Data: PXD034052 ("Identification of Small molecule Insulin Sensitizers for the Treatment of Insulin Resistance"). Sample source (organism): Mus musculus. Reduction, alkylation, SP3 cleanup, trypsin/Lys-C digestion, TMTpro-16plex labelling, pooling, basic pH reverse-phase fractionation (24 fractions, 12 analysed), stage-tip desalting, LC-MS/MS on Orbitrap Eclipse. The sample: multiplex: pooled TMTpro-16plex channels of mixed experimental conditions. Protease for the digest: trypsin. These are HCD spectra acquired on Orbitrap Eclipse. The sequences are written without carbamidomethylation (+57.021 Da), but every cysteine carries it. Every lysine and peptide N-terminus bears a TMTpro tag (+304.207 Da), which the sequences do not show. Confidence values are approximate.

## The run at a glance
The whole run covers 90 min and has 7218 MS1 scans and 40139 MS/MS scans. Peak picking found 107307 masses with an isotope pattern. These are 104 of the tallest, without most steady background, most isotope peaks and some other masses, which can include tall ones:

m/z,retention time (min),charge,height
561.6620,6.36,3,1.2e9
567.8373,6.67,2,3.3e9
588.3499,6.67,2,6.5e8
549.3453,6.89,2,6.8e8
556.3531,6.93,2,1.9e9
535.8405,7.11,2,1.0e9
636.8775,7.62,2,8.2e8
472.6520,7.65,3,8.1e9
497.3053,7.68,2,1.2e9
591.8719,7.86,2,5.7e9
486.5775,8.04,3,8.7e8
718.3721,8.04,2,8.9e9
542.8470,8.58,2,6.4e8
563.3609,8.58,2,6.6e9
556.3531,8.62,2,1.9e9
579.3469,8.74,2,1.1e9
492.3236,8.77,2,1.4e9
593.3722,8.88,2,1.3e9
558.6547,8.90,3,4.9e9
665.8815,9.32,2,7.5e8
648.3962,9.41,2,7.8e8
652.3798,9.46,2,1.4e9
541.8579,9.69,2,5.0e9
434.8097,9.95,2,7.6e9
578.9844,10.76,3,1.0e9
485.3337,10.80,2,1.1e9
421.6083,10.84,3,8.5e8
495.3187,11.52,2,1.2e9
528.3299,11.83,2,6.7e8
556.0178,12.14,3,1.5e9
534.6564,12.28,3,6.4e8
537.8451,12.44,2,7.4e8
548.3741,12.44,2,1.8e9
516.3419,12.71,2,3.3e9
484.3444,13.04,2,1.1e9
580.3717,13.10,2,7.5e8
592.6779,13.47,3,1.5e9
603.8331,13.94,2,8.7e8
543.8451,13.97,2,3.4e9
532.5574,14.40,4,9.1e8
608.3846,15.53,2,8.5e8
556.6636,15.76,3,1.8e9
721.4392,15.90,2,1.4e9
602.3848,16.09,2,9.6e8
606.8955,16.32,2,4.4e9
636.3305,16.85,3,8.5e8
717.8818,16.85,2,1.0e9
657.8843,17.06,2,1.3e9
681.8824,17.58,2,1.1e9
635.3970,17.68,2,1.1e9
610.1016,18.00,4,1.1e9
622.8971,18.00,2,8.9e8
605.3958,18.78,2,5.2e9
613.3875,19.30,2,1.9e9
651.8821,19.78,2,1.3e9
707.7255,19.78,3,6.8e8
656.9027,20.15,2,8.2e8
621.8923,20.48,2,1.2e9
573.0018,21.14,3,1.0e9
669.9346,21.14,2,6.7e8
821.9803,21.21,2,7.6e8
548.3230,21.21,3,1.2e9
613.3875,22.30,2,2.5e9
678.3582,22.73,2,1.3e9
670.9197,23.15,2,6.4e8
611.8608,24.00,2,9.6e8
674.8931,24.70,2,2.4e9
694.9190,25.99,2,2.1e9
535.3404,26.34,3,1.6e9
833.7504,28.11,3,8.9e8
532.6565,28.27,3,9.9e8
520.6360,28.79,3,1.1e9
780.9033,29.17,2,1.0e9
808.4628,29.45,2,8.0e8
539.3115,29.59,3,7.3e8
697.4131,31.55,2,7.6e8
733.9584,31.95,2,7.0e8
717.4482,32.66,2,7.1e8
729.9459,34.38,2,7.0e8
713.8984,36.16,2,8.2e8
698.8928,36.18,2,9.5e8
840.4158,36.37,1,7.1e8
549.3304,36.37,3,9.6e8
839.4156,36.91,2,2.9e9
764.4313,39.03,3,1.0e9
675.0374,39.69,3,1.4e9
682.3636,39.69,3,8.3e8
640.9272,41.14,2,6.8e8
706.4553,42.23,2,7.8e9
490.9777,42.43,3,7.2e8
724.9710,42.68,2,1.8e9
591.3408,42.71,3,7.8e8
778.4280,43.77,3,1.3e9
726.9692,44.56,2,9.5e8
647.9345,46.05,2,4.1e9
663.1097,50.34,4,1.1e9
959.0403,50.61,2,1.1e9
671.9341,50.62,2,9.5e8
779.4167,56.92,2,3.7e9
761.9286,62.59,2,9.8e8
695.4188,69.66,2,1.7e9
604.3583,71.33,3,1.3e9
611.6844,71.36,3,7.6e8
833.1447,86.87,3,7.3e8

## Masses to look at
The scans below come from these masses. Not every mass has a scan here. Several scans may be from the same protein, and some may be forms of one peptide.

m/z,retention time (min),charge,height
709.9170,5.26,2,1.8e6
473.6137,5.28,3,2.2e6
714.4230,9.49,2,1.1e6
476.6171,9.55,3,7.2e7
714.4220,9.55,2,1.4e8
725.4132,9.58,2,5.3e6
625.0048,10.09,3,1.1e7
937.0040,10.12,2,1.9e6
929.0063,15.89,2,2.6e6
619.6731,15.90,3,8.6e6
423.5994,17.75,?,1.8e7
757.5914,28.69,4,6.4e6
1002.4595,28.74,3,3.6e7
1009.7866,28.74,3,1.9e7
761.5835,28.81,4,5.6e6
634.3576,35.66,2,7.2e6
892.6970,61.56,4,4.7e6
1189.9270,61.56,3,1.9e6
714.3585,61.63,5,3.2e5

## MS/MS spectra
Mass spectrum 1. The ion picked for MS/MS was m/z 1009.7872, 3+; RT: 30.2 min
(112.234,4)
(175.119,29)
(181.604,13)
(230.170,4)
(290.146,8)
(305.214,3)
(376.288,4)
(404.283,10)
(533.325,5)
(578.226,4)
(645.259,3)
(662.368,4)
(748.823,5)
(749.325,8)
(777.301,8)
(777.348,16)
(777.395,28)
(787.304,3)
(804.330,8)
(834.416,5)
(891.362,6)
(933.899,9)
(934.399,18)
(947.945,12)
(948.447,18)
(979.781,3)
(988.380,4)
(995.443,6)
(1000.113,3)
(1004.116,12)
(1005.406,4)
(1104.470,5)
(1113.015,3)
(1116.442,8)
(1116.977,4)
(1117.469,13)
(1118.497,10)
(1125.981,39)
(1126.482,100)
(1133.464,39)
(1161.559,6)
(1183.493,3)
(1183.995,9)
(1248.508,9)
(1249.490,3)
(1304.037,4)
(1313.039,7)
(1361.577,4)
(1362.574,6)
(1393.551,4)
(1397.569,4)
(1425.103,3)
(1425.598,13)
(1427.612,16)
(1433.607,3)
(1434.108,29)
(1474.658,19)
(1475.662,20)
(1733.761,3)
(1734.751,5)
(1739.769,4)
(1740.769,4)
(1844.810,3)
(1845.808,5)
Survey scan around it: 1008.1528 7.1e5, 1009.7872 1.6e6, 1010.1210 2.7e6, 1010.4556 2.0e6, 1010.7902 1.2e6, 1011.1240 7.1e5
Peak assignments: y1 = 175.119, y2 = 290.146, y6 = 804.330, y7 = 891.362, y8 = 1005.406, y9 = 1133.464, y11 = 1361.577, y12 = 1474.658, y16^2+ = 933.899, y20^2+ = 1125.981, y21^2+ = 1183.493, b1 = 404.283, b2 = 533.325, b3 = 662.368, b4 = 777.395, b5 = 834.416, b8 = 1161.559, y6-17 = 787.304, y8-17 = 988.380, y9-17 = 1116.442, y20-18^2+ = 1116.977, y20-17^2+ = 1117.469, a1 = 376.288, prec-17^3+ = 1004.116, cleaved tag = 305.214, y16^2+ isotope = 934.399, y20^2+ isotope = 1126.482, y21^2+ isotope = 1183.995, y11 isotope = 1362.574, y12 isotope = 1475.662
Proposed sequence: VEEDGPTEGPTDILDQNSPQCEDR with a sodium ion in place of a proton (+21.982 Da); the site is not settled - fairly high, 90%
Protein: Leucine-rich repeat flightless-interacting protein 1 (Lrrfip1, Q3UZ39)

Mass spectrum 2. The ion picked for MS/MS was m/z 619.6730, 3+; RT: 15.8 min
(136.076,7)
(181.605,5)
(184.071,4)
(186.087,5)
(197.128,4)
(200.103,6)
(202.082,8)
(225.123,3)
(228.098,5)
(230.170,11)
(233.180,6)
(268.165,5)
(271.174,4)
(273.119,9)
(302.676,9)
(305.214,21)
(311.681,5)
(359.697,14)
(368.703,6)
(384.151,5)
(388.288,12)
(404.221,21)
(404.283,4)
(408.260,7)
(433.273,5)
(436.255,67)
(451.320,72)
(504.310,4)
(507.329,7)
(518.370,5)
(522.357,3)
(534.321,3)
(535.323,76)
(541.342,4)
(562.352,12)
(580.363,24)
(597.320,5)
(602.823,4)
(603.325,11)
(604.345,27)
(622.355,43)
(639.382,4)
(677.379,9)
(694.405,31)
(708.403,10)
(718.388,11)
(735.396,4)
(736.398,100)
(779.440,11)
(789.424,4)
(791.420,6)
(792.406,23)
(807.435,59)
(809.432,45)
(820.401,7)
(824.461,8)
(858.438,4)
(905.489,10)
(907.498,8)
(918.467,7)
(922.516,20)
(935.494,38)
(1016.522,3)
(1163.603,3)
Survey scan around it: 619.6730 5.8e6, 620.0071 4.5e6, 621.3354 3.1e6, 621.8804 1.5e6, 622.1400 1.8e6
Peak assignments: y1 = 451.320, y2 = 580.363, y3 = 694.405, y4 = 809.432, y5 = 922.516, b1 = 436.255, b2 = 535.323, b3 = 622.355, b4 = 736.398, b5 = 807.435, b6 = 935.494, b8 = 1163.603, y2-18 = 562.352, y3-17 = 677.379, y4-18 = 791.420, y4-17 = 792.406, y5-17 = 905.489, b3-18 = 604.345, b4-18 = 718.388, b5-18 = 789.424, b6-17 = 918.467, a1 = 408.260, a2 = 507.329, a4 = 708.403, a5 = 779.440, a6 = 907.498, internal SN-18 = 184.071, internal NA = 186.087, internal AQ = 200.103, internal SN = 202.082, internal SNA = 273.119, cleaved tag = 305.214
Proposed sequence: MVSNAQLDNEK - high, 99%
Protein: Leucine-rich repeat flightless-interacting protein 1 (Lrrfip1, Q3UZ39) (or a close relative)

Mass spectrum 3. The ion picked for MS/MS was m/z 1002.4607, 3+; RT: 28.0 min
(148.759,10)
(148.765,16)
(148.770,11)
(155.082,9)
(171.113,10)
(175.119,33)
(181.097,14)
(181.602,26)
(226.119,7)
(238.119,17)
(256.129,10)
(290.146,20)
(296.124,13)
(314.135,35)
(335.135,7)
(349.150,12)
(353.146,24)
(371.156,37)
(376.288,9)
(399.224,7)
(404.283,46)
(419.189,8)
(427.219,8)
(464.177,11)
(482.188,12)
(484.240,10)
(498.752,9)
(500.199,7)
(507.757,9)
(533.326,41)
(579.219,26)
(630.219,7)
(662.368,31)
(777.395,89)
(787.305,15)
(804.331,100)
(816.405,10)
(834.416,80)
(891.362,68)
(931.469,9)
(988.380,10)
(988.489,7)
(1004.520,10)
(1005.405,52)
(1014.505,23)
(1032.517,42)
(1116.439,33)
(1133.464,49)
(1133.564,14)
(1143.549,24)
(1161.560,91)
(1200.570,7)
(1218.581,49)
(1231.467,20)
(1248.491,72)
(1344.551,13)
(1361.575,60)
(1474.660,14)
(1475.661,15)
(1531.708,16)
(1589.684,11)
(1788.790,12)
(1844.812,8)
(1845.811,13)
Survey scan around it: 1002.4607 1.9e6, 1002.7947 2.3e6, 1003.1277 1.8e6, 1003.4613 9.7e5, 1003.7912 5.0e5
Relative to scan 1, the neutral mass is about 21.98 Da lighter. The peaks in common include scan 1's y1, y2, y6, y7, y8, y9, y11 and y12.
Peak assignments: y1 = 175.119, y2 = 290.146, y3 = 419.189, y4 = 579.219, y6 = 804.331, y7 = 891.362, y8 = 1005.405, y9 = 1133.464, y10 = 1248.491, y11 = 1361.575, y12 = 1474.660, y13 = 1589.684, y16 = 1844.812, b1 = 404.283, b2 = 533.326, b3 = 662.368, b4 = 777.395, b5 = 834.416, b6 = 931.469, b7 = 1032.517, b8 = 1161.560, b9 = 1218.581, b12 = 1531.708, y6-17 = 787.305, y8-17 = 988.380, y9-17 = 1116.439, y10-17 = 1231.467, y11-17 = 1344.551, b5-18 = 816.405, b7-18 = 1014.505, b8-18 = 1143.549, b9-18 = 1200.570, a1 = 376.288, a7 = 1004.520, a8 = 1133.564, internal GP = 155.082, internal PQ = 226.119, internal GPT-18 = 238.119, internal GPT = 256.129, internal PTD-18 = 296.124, internal PTD = 314.135, internal DGPT = 371.156, internal PTDI = 427.219, internal PQCED = 630.219, y12 isotope = 1475.661, y16 isotope = 1845.811
Proposed sequence: VEEDGPTEGPTDILDQNSPQCEDR - high, 99%
Protein: Leucine-rich repeat flightless-interacting protein 1 (Lrrfip1, Q3UZ39)

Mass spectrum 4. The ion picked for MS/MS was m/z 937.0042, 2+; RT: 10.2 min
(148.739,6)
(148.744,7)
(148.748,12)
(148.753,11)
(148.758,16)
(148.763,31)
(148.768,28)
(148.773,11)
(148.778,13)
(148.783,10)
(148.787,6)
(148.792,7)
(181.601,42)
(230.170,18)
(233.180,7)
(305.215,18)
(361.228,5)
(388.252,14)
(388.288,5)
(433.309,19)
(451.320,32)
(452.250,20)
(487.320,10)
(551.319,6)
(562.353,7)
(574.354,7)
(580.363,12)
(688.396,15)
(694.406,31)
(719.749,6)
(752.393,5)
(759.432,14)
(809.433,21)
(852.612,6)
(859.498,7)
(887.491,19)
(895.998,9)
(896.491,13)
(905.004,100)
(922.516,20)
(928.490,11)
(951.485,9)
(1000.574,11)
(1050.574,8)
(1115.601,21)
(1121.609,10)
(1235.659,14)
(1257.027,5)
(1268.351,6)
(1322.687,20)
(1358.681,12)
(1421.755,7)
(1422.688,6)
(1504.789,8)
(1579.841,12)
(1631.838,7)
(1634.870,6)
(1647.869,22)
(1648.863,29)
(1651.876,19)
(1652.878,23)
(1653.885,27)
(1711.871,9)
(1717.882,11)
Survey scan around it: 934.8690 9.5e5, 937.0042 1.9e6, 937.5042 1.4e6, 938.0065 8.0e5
Against scan 2, this peptide measures about 16.00 Da heavier. Shared peaks include that scan's y1, y2, y3, y4 and y5. Moved by the same mass: scan 2's b1 to 452.250, b2 to 551.319, b4 to 752.393, b6 to 951.485.
Peak assignments: y1 = 451.320, y2 = 580.363, y3 = 694.406, y4 = 809.433, y5 = 922.516, y6 = 1050.574, y7 = 1121.609, y8 = 1235.659, y9 = 1322.687, y10 = 1421.755, b1 = 452.250, b2 = 551.319, b4 = 752.393, b6 = 951.485, b10 = 1422.688, y1-18 = 433.309, y2-18 = 562.353, b2-64 = 487.320, b3-64 = 574.354, b4-64 = 688.396, b5-64 = 759.432, b6-64 = 887.491, b7-64 = 1000.574, b8-64 = 1115.601, b10-64 = 1358.681, prec-64^2+ = 905.004, prec-17^2+ = 928.490, cleaved tag = 305.215
Proposed sequence: M[Oxidation]VSNAQLDNEK - high, 99%
Protein: Leucine-rich repeat flightless-interacting protein 1 (Lrrfip1, Q3UZ39) (or a close relative)

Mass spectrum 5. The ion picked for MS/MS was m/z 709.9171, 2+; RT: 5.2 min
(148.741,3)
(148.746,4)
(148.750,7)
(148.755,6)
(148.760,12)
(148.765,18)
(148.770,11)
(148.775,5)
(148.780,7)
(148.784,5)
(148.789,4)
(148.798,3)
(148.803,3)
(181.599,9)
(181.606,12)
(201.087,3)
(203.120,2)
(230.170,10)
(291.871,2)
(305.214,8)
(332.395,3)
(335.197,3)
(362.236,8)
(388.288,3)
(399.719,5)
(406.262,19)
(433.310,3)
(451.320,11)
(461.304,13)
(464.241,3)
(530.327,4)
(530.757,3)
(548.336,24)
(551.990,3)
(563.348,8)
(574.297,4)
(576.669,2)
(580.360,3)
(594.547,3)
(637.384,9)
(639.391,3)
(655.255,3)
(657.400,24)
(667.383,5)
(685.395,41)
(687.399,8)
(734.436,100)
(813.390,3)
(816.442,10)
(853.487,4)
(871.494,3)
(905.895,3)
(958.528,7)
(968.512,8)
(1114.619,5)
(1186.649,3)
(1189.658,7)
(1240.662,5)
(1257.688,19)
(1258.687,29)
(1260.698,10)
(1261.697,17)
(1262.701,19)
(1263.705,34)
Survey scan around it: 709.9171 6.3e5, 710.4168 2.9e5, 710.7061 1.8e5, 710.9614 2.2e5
Peak assignments: y1 = 451.320, y2 = 580.360, y3 = 637.384, y4 = 734.436, y5 = 871.494, y6 = 958.528, b1 = 362.236, b2 = 461.304, b3 = 548.336, b4 = 685.395, b7 = 968.512, y5-18 = 853.487, b3-18 = 530.327, b4-18 = 667.383, a2 = 433.310, a4 = 657.400, cleaved tag = 305.214
Proposed sequence: GVSHPGEK - high, 99%
Protein: Leucine-rich repeat flightless-interacting protein 1 (Lrrfip1, Q3UZ39)

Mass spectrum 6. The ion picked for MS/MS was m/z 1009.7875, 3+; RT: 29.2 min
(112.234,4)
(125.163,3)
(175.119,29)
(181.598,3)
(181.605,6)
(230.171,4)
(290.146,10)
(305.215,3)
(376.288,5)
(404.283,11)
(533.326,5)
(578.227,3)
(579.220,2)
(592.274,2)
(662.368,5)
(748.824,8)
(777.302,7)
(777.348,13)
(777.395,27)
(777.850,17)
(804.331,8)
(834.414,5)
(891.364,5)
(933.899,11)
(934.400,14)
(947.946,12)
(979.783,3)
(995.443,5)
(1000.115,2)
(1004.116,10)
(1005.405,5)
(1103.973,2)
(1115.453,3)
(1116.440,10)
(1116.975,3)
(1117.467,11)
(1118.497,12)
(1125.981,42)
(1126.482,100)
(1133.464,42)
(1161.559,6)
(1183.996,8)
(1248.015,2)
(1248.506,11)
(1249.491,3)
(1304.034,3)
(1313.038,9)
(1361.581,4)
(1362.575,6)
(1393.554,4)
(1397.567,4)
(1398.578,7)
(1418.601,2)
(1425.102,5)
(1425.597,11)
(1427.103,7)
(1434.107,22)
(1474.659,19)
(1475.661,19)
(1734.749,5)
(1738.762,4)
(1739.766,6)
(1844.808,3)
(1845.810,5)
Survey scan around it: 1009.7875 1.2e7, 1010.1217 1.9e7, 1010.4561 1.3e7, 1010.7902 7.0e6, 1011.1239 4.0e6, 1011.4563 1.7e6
Same precursor as scan 1. A modification may sit on another residue here, which would move the fragments between the two sites. The peaks in common include scan 1's y2, y6, y7, y8, y9, y11, y12 and y20^2+.
Peak assignments: y1 = 175.119, y2 = 290.146, y4 = 579.220, y6 = 804.331, y7 = 891.364, y8 = 1005.405, y9 = 1133.464, y11 = 1361.581, y12 = 1474.659, y16 = 1844.808, y20^2+ = 1125.981, y22^2+ = 1248.015, b1 = 404.283, b2 = 533.326, b3 = 662.368, b4 = 777.395, b5 = 834.414, y9-18 = 1115.453, y9-17 = 1116.440, y20-18^2+ = 1116.975, y20-17^2+ = 1117.467, y23-17^2+ = 1304.034, a1 = 376.288, prec-17^3+ = 1004.116, cleaved tag = 305.215, y20^2+ isotope = 1126.482, y11 isotope = 1362.575, y12 isotope = 1475.661, y16 isotope = 1845.810
Proposed sequence: VEEDGPTEGPTDILDQNSPQCEDR with a sodium ion in place of a proton (+21.982 Da); the site is not settled - fairly high, 90%
Protein: Leucine-rich repeat flightless-interacting protein 1 (Lrrfip1, Q3UZ39)

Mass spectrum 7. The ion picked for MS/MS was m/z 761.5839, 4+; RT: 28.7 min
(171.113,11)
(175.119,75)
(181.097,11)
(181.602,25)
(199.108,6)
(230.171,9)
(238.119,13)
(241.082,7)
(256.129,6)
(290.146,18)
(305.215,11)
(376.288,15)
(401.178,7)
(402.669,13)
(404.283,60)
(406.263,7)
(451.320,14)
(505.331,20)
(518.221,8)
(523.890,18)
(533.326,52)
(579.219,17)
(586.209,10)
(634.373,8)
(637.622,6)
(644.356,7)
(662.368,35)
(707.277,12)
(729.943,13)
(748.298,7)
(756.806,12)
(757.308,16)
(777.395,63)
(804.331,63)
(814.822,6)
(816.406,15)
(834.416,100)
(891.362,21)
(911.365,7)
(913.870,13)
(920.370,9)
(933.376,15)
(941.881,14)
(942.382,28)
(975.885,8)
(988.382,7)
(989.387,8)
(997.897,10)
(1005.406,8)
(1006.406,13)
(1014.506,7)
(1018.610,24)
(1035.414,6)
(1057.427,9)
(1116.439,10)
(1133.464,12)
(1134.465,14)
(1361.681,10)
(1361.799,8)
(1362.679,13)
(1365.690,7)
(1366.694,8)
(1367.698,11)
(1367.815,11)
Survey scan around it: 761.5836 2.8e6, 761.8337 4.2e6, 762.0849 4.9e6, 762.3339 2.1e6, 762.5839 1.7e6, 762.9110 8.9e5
Against scan 3, this peptide measures about 37.95 Da heavier. The peaks in common include scan 3's b5, y1, y2, y4, y6, y7, y8 and y9.
Peak assignments: y1 = 175.119, y2 = 290.146, y4 = 579.219, y5 = 707.277, y6 = 804.331, y6^2+ = 402.669, y7 = 891.362, y8 = 1005.406, y9 = 1133.464, y12^2+ = 756.806, y16^2+ = 941.881, y17^2+ = 1006.406, b1 = 404.283, b2 = 533.326, b3 = 662.368, b4 = 777.395, b5 = 834.416, y3-18 = 401.178, y8-17 = 988.382, y9-17 = 1116.439, y12-17^2+ = 748.298, y16-17^2+ = 933.376, y17-17^2+ = 997.897, b3-18 = 644.356, b5-18 = 816.406, b7-18 = 1014.506, a1 = 376.288, a2 = 505.331, a3 = 634.373, internal PT-28 = 171.113, internal PT-18 = 181.097, internal PT = 199.108, internal GPT-18 = 238.119, internal GPT = 256.129, cleaved tag = 305.215, y12^2+ isotope = 757.308, y16^2+ isotope = 942.382, y8-17 isotope = 989.387, y9 isotope = 1134.465
Proposed sequence: VEEDGPTEGPTDILDQNSPQCEDR with a calcium ion in place of two protons (+37.947 Da) (unlocalised) - fairly high, 90%
Protein: Leucine-rich repeat flightless-interacting protein 1 (Lrrfip1, Q3UZ39)

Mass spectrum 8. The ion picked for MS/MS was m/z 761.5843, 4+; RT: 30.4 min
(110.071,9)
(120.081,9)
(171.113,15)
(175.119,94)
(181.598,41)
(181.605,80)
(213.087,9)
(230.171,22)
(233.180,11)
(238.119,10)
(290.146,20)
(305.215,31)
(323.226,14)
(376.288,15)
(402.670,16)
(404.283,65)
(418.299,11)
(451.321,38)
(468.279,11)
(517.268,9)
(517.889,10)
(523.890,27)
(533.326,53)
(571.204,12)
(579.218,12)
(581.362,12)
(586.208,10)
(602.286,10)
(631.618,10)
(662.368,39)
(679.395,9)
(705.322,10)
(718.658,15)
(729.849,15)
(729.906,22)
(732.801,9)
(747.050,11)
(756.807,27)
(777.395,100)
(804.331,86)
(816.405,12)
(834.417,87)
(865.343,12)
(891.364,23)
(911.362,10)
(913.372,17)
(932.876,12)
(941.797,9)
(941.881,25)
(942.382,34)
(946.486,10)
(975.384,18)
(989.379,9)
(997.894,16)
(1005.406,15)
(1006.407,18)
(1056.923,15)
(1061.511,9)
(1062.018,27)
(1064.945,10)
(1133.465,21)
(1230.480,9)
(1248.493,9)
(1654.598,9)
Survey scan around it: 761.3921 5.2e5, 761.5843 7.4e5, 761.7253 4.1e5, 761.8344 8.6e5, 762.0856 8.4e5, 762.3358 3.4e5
Same precursor as scan 7, but 2 min later. Recurring here: scan 7's y6, y6^2+, y7, y8, y9, y12^2+, y16^2+ and y17^2+.
Peak assignments: y1 = 175.119, y2 = 290.146, y4 = 579.218, y6 = 804.331, y6^2+ = 402.670, y7 = 891.364, y8 = 1005.406, y9 = 1133.465, y12^2+ = 756.807, y15^2+ = 913.372, y16^2+ = 941.881, y17^2+ = 1006.407, y18^2+ = 1056.923, b1 = 404.283, b2 = 533.326, b3 = 662.368, b4 = 777.395, b5 = 834.417, y16-18^2+ = 932.876, y17-17^2+ = 997.894, b5-18 = 816.405, a1 = 376.288, cleaved tag = 305.215, y16^2+ isotope = 942.382
Proposed sequence: VEEDGPTEGPTDILDQNSPQCEDR with a calcium ion in place of two protons (+37.947 Da) (unlocalised) - fairly high, 90%
Protein: Leucine-rich repeat flightless-interacting protein 1 (Lrrfip1, Q3UZ39)

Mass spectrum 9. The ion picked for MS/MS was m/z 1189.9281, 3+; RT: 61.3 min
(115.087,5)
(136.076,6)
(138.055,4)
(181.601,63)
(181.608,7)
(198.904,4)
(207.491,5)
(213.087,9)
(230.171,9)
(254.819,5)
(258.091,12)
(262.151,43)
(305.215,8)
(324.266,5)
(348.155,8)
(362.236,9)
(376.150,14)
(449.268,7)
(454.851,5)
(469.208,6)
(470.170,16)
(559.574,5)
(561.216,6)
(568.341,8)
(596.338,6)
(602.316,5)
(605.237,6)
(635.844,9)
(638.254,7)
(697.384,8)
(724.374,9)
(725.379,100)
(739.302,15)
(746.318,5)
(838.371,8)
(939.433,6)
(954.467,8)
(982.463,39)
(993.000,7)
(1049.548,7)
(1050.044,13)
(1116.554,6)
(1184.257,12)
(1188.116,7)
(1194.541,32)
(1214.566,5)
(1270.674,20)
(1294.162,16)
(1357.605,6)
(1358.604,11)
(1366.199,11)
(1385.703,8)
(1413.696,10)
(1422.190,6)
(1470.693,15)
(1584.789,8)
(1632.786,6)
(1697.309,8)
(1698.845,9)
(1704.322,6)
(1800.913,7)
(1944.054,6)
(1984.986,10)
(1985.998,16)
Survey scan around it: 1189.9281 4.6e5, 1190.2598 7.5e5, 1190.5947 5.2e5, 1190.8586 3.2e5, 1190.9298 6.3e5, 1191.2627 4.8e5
Peak assignments: y2 = 262.151, y5 = 638.254, y6 = 739.302, y7 = 838.371, y8 = 1270.674, y8^2+ = 635.844, y9 = 1385.703, y15 = 1984.986, y15^2+ = 993.000, y16^2+ = 1049.548, y22^2+ = 1422.190, b1 = 362.236, b2 = 449.268, b3 = 596.338, b4 = 725.379, b6 = 982.463, b8 = 1194.541, b9 = 1357.605, b10 = 1470.693, y22-17^2+ = 1413.696, a3 = 568.341, a4 = 697.384, a6 = 954.467, prec-17^3+ = 1184.257, internal PD = 213.087, internal PC = 258.091, internal PDY = 376.150, internal PCPD = 470.170, internal PDYIL = 602.316, internal PCPDYI = 746.318, Imm-Y = 136.076, cleaved tag = 305.215, y16^2+ isotope = 1050.044, y15 isotope = 1985.998
Proposed sequence: GSFEPCPDYILGQTAEIDKVTCTDSR - high, 99%
Protein: Leucine-rich repeat flightless-interacting protein 1 (Lrrfip1, Q3UZ39)

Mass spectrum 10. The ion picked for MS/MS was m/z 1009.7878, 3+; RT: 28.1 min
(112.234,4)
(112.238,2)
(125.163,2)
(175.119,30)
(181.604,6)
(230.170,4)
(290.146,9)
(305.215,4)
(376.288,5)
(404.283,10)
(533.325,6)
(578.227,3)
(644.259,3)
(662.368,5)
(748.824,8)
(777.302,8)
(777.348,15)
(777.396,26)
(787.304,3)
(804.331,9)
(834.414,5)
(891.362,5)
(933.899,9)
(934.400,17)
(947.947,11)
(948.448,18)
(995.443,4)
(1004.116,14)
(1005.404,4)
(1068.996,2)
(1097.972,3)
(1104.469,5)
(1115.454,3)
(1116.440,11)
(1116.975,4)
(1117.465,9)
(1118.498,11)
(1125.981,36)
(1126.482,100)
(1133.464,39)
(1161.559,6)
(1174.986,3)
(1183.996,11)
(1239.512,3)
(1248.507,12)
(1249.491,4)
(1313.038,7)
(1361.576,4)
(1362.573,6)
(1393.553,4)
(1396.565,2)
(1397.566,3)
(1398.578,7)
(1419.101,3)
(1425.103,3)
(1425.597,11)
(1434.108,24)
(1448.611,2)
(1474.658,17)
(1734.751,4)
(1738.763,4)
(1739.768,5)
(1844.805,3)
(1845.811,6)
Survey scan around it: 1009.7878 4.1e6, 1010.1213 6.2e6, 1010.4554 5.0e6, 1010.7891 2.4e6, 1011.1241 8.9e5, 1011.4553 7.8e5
The same precursor as scan 6. A modification may sit on another residue here, which would move the fragments between the two sites. Recurring here: scan 6's y2, y6, y7, y8, y9, y11, y12 and y20^2+.
Peak assignments: y1 = 175.119, y2 = 290.146, y6 = 804.331, y7 = 891.362, y8 = 1005.404, y9 = 1133.464, y11 = 1361.576, y12 = 1474.658, y16^2+ = 933.899, y20^2+ = 1125.981, b1 = 404.283, b2 = 533.325, b3 = 662.368, b4 = 777.396, b5 = 834.414, b8 = 1161.559, y6-17 = 787.304, y9-18 = 1115.454, y9-17 = 1116.440, y20-18^2+ = 1116.975, y20-17^2+ = 1117.465, y21-17^2+ = 1174.986, y22-17^2+ = 1239.512, a1 = 376.288, prec-17^3+ = 1004.116, cleaved tag = 305.215, y16^2+ isotope = 934.400, y11 isotope = 1362.573
Proposed sequence: VEEDGPTEGPTDILDQNSPQCEDR with a sodium ion in place of a proton (+21.982 Da); the site is not settled - fairly high, 90%
Protein: Leucine-rich repeat flightless-interacting protein 1 (Lrrfip1, Q3UZ39)

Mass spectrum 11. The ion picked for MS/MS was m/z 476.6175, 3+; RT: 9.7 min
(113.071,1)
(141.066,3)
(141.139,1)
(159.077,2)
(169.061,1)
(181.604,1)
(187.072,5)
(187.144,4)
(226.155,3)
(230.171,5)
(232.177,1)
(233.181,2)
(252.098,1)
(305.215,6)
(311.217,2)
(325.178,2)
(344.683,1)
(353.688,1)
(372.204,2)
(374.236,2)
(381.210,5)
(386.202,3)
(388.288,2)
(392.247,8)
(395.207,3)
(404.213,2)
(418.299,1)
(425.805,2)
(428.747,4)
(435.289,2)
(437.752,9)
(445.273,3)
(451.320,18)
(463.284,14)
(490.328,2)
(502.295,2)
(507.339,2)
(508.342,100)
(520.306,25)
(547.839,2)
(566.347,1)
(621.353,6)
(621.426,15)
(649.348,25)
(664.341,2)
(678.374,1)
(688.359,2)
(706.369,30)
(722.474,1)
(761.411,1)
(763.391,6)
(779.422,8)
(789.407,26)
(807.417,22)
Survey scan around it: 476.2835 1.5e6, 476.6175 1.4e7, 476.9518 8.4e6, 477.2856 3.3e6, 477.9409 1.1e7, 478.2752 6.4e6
Peak assignments: y1 = 451.320, y2 = 508.342, y3 = 621.426, y3^2+ = 311.217, y4 = 722.474, b1 = 392.247, b2 = 463.284, b3 = 520.306, b4 = 649.348, b5 = 706.369, b6 = 807.417, y2-18 = 490.328, b2-18 = 445.273, b3-18 = 502.295, b5-18 = 688.359, b6-18 = 789.407, a2 = 435.289, a4 = 621.353, a5 = 678.374, a6 = 779.422, internal GT-18 = 141.066, internal GT = 159.077, internal GE-18 = 169.061, internal GE = 187.072, cleaved tag = 305.215
Proposed sequence: SAGEGTLGK - high, 99%
Protein: Leucine-rich repeat flightless-interacting protein 1 (Lrrfip1, Q3UZ39)

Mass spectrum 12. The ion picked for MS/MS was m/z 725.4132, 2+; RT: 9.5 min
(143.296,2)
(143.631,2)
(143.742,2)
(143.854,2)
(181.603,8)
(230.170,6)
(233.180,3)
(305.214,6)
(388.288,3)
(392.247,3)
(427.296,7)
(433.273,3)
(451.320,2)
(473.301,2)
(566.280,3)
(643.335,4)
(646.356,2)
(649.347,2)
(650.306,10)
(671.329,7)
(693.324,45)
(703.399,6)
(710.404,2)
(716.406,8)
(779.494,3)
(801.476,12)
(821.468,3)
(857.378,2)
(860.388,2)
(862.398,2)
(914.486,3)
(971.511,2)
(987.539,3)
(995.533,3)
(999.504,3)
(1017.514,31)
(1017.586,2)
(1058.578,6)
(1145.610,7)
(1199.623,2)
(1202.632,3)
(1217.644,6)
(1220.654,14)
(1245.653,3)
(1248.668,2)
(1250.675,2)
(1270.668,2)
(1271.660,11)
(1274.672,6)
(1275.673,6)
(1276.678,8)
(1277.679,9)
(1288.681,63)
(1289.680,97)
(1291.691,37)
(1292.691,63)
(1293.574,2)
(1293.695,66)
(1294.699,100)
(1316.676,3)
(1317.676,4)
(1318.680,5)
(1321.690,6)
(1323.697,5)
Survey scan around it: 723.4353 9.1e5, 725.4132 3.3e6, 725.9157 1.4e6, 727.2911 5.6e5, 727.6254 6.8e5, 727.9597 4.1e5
Peak assignments: y1 = 451.320, y5 = 779.494, y7 = 987.539, y8 = 1058.578, b1 = 392.247, b4 = 671.329, b8 = 999.504, a4 = 643.335, a8 = 971.511, prec-18^2+ = 716.406, cleaved tag = 305.214
Proposed sequence: SAGEGTLGK, carrying a sodium ion in place of a proton (+21.982 Da) at an undetermined site - very low, 30%
Protein: Leucine-rich repeat flightless-interacting protein 1 (Lrrfip1, Q3UZ39), if the peptide is right

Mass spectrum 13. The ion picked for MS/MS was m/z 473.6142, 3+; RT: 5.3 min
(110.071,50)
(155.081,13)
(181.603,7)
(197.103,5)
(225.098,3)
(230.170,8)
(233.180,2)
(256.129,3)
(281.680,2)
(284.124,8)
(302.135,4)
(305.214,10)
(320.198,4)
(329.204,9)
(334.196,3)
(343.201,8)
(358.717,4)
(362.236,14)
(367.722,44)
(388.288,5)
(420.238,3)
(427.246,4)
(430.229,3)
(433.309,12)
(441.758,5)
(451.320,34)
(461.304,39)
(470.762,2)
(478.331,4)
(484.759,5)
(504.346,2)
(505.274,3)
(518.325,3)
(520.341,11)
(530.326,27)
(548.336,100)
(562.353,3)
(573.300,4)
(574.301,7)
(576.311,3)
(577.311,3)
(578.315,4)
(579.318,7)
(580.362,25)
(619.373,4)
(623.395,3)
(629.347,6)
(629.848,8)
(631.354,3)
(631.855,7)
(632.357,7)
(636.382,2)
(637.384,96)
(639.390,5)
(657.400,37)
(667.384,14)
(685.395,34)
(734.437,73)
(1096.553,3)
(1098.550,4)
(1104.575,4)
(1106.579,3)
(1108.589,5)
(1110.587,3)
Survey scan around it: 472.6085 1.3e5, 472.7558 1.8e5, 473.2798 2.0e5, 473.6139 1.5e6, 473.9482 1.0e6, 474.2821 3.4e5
The same neutral mass as scan 5, at another charge and at about the same time. Recurring here: scan 5's b1, b2, b3, b4, y1, y2, y3 and y4.
Peak assignments: y1 = 451.320, y2 = 580.362, y3 = 637.384, y4 = 734.437, y4^2+ = 367.722, b1 = 362.236, b2 = 461.304, b3 = 548.336, b4 = 685.395, b4^2+ = 343.201, b6^2+ = 420.238, b7^2+ = 484.759, y2-18 = 562.353, y2-18^2+ = 281.680, y3-18 = 619.373, y4-18^2+ = 358.717, y5-18^2+ = 427.246, y6-18^2+ = 470.762, b3-18 = 530.326, b4-18 = 667.384, b4-18^2+ = 334.196, a2 = 433.309, a3 = 520.341, a4 = 657.400, internal PG = 155.081, internal SH-28 = 197.103, internal SH = 225.098, internal PGE = 284.124, Imm-H = 110.071, cleaved tag = 305.214
Proposed sequence: GVSHPGEK - high, 99%
Protein: Leucine-rich repeat flightless-interacting protein 1 (Lrrfip1, Q3UZ39)

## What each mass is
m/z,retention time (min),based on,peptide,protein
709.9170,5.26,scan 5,GVSHPGEK,Lrrfip1
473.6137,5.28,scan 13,GVSHPGEK,Lrrfip1
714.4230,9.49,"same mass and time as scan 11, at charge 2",SAGEGTLGK,Lrrfip1
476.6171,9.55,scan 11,SAGEGTLGK,Lrrfip1
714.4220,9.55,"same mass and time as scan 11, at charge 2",SAGEGTLGK,Lrrfip1
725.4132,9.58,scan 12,"SAGEGTLGK, carrying a sodium ion in place of a proton (+21.982 Da) at an undetermined site (only a guess)","Lrrfip1, if the peptide is right"
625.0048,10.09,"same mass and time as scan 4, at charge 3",M[Oxidation]VSNAQLDNEK,Lrrfip1 (or a close relative)
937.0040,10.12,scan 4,M[Oxidation]VSNAQLDNEK,Lrrfip1 (or a close relative)
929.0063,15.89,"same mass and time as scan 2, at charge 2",MVSNAQLDNEK,Lrrfip1 (or a close relative)
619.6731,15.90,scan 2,MVSNAQLDNEK,Lrrfip1 (or a close relative)
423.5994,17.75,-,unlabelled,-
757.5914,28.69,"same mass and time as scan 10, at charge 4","VEEDGPTEGPTDILDQNSPQCEDR plus a sodium ion in place of a proton (+21.982 Da), site not determined",Lrrfip1
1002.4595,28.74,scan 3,VEEDGPTEGPTDILDQNSPQCEDR,Lrrfip1
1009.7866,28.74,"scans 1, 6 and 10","VEEDGPTEGPTDILDQNSPQCEDR, carrying a sodium ion in place of a proton (+21.982 Da) at an undetermined site",Lrrfip1
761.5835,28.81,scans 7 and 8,"VEEDGPTEGPTDILDQNSPQCEDR plus a calcium ion in place of two protons (+37.947 Da), site not determined",Lrrfip1
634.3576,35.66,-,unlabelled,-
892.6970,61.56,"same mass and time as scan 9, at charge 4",GSFEPCPDYILGQTAEIDKVTCTDSR,Lrrfip1
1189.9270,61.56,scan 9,GSFEPCPDYILGQTAEIDKVTCTDSR,Lrrfip1
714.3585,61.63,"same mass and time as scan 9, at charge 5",GSFEPCPDYILGQTAEIDKVTCTDSR,Lrrfip1

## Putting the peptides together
- Scans 1, 2, 3, 4, 5, 6, 7, 8, 9, 10, 11 and 13: 5 peptides of Leucine-rich repeat flightless-interacting protein 1 (Lrrfip1, Q3UZ39). These scans cover residues 119-129, 234-242, 282-289, 376-401 and 632-655 of its 729 residues. 1 of the peptides could also come from a close relative. Scan 12 may belong here too.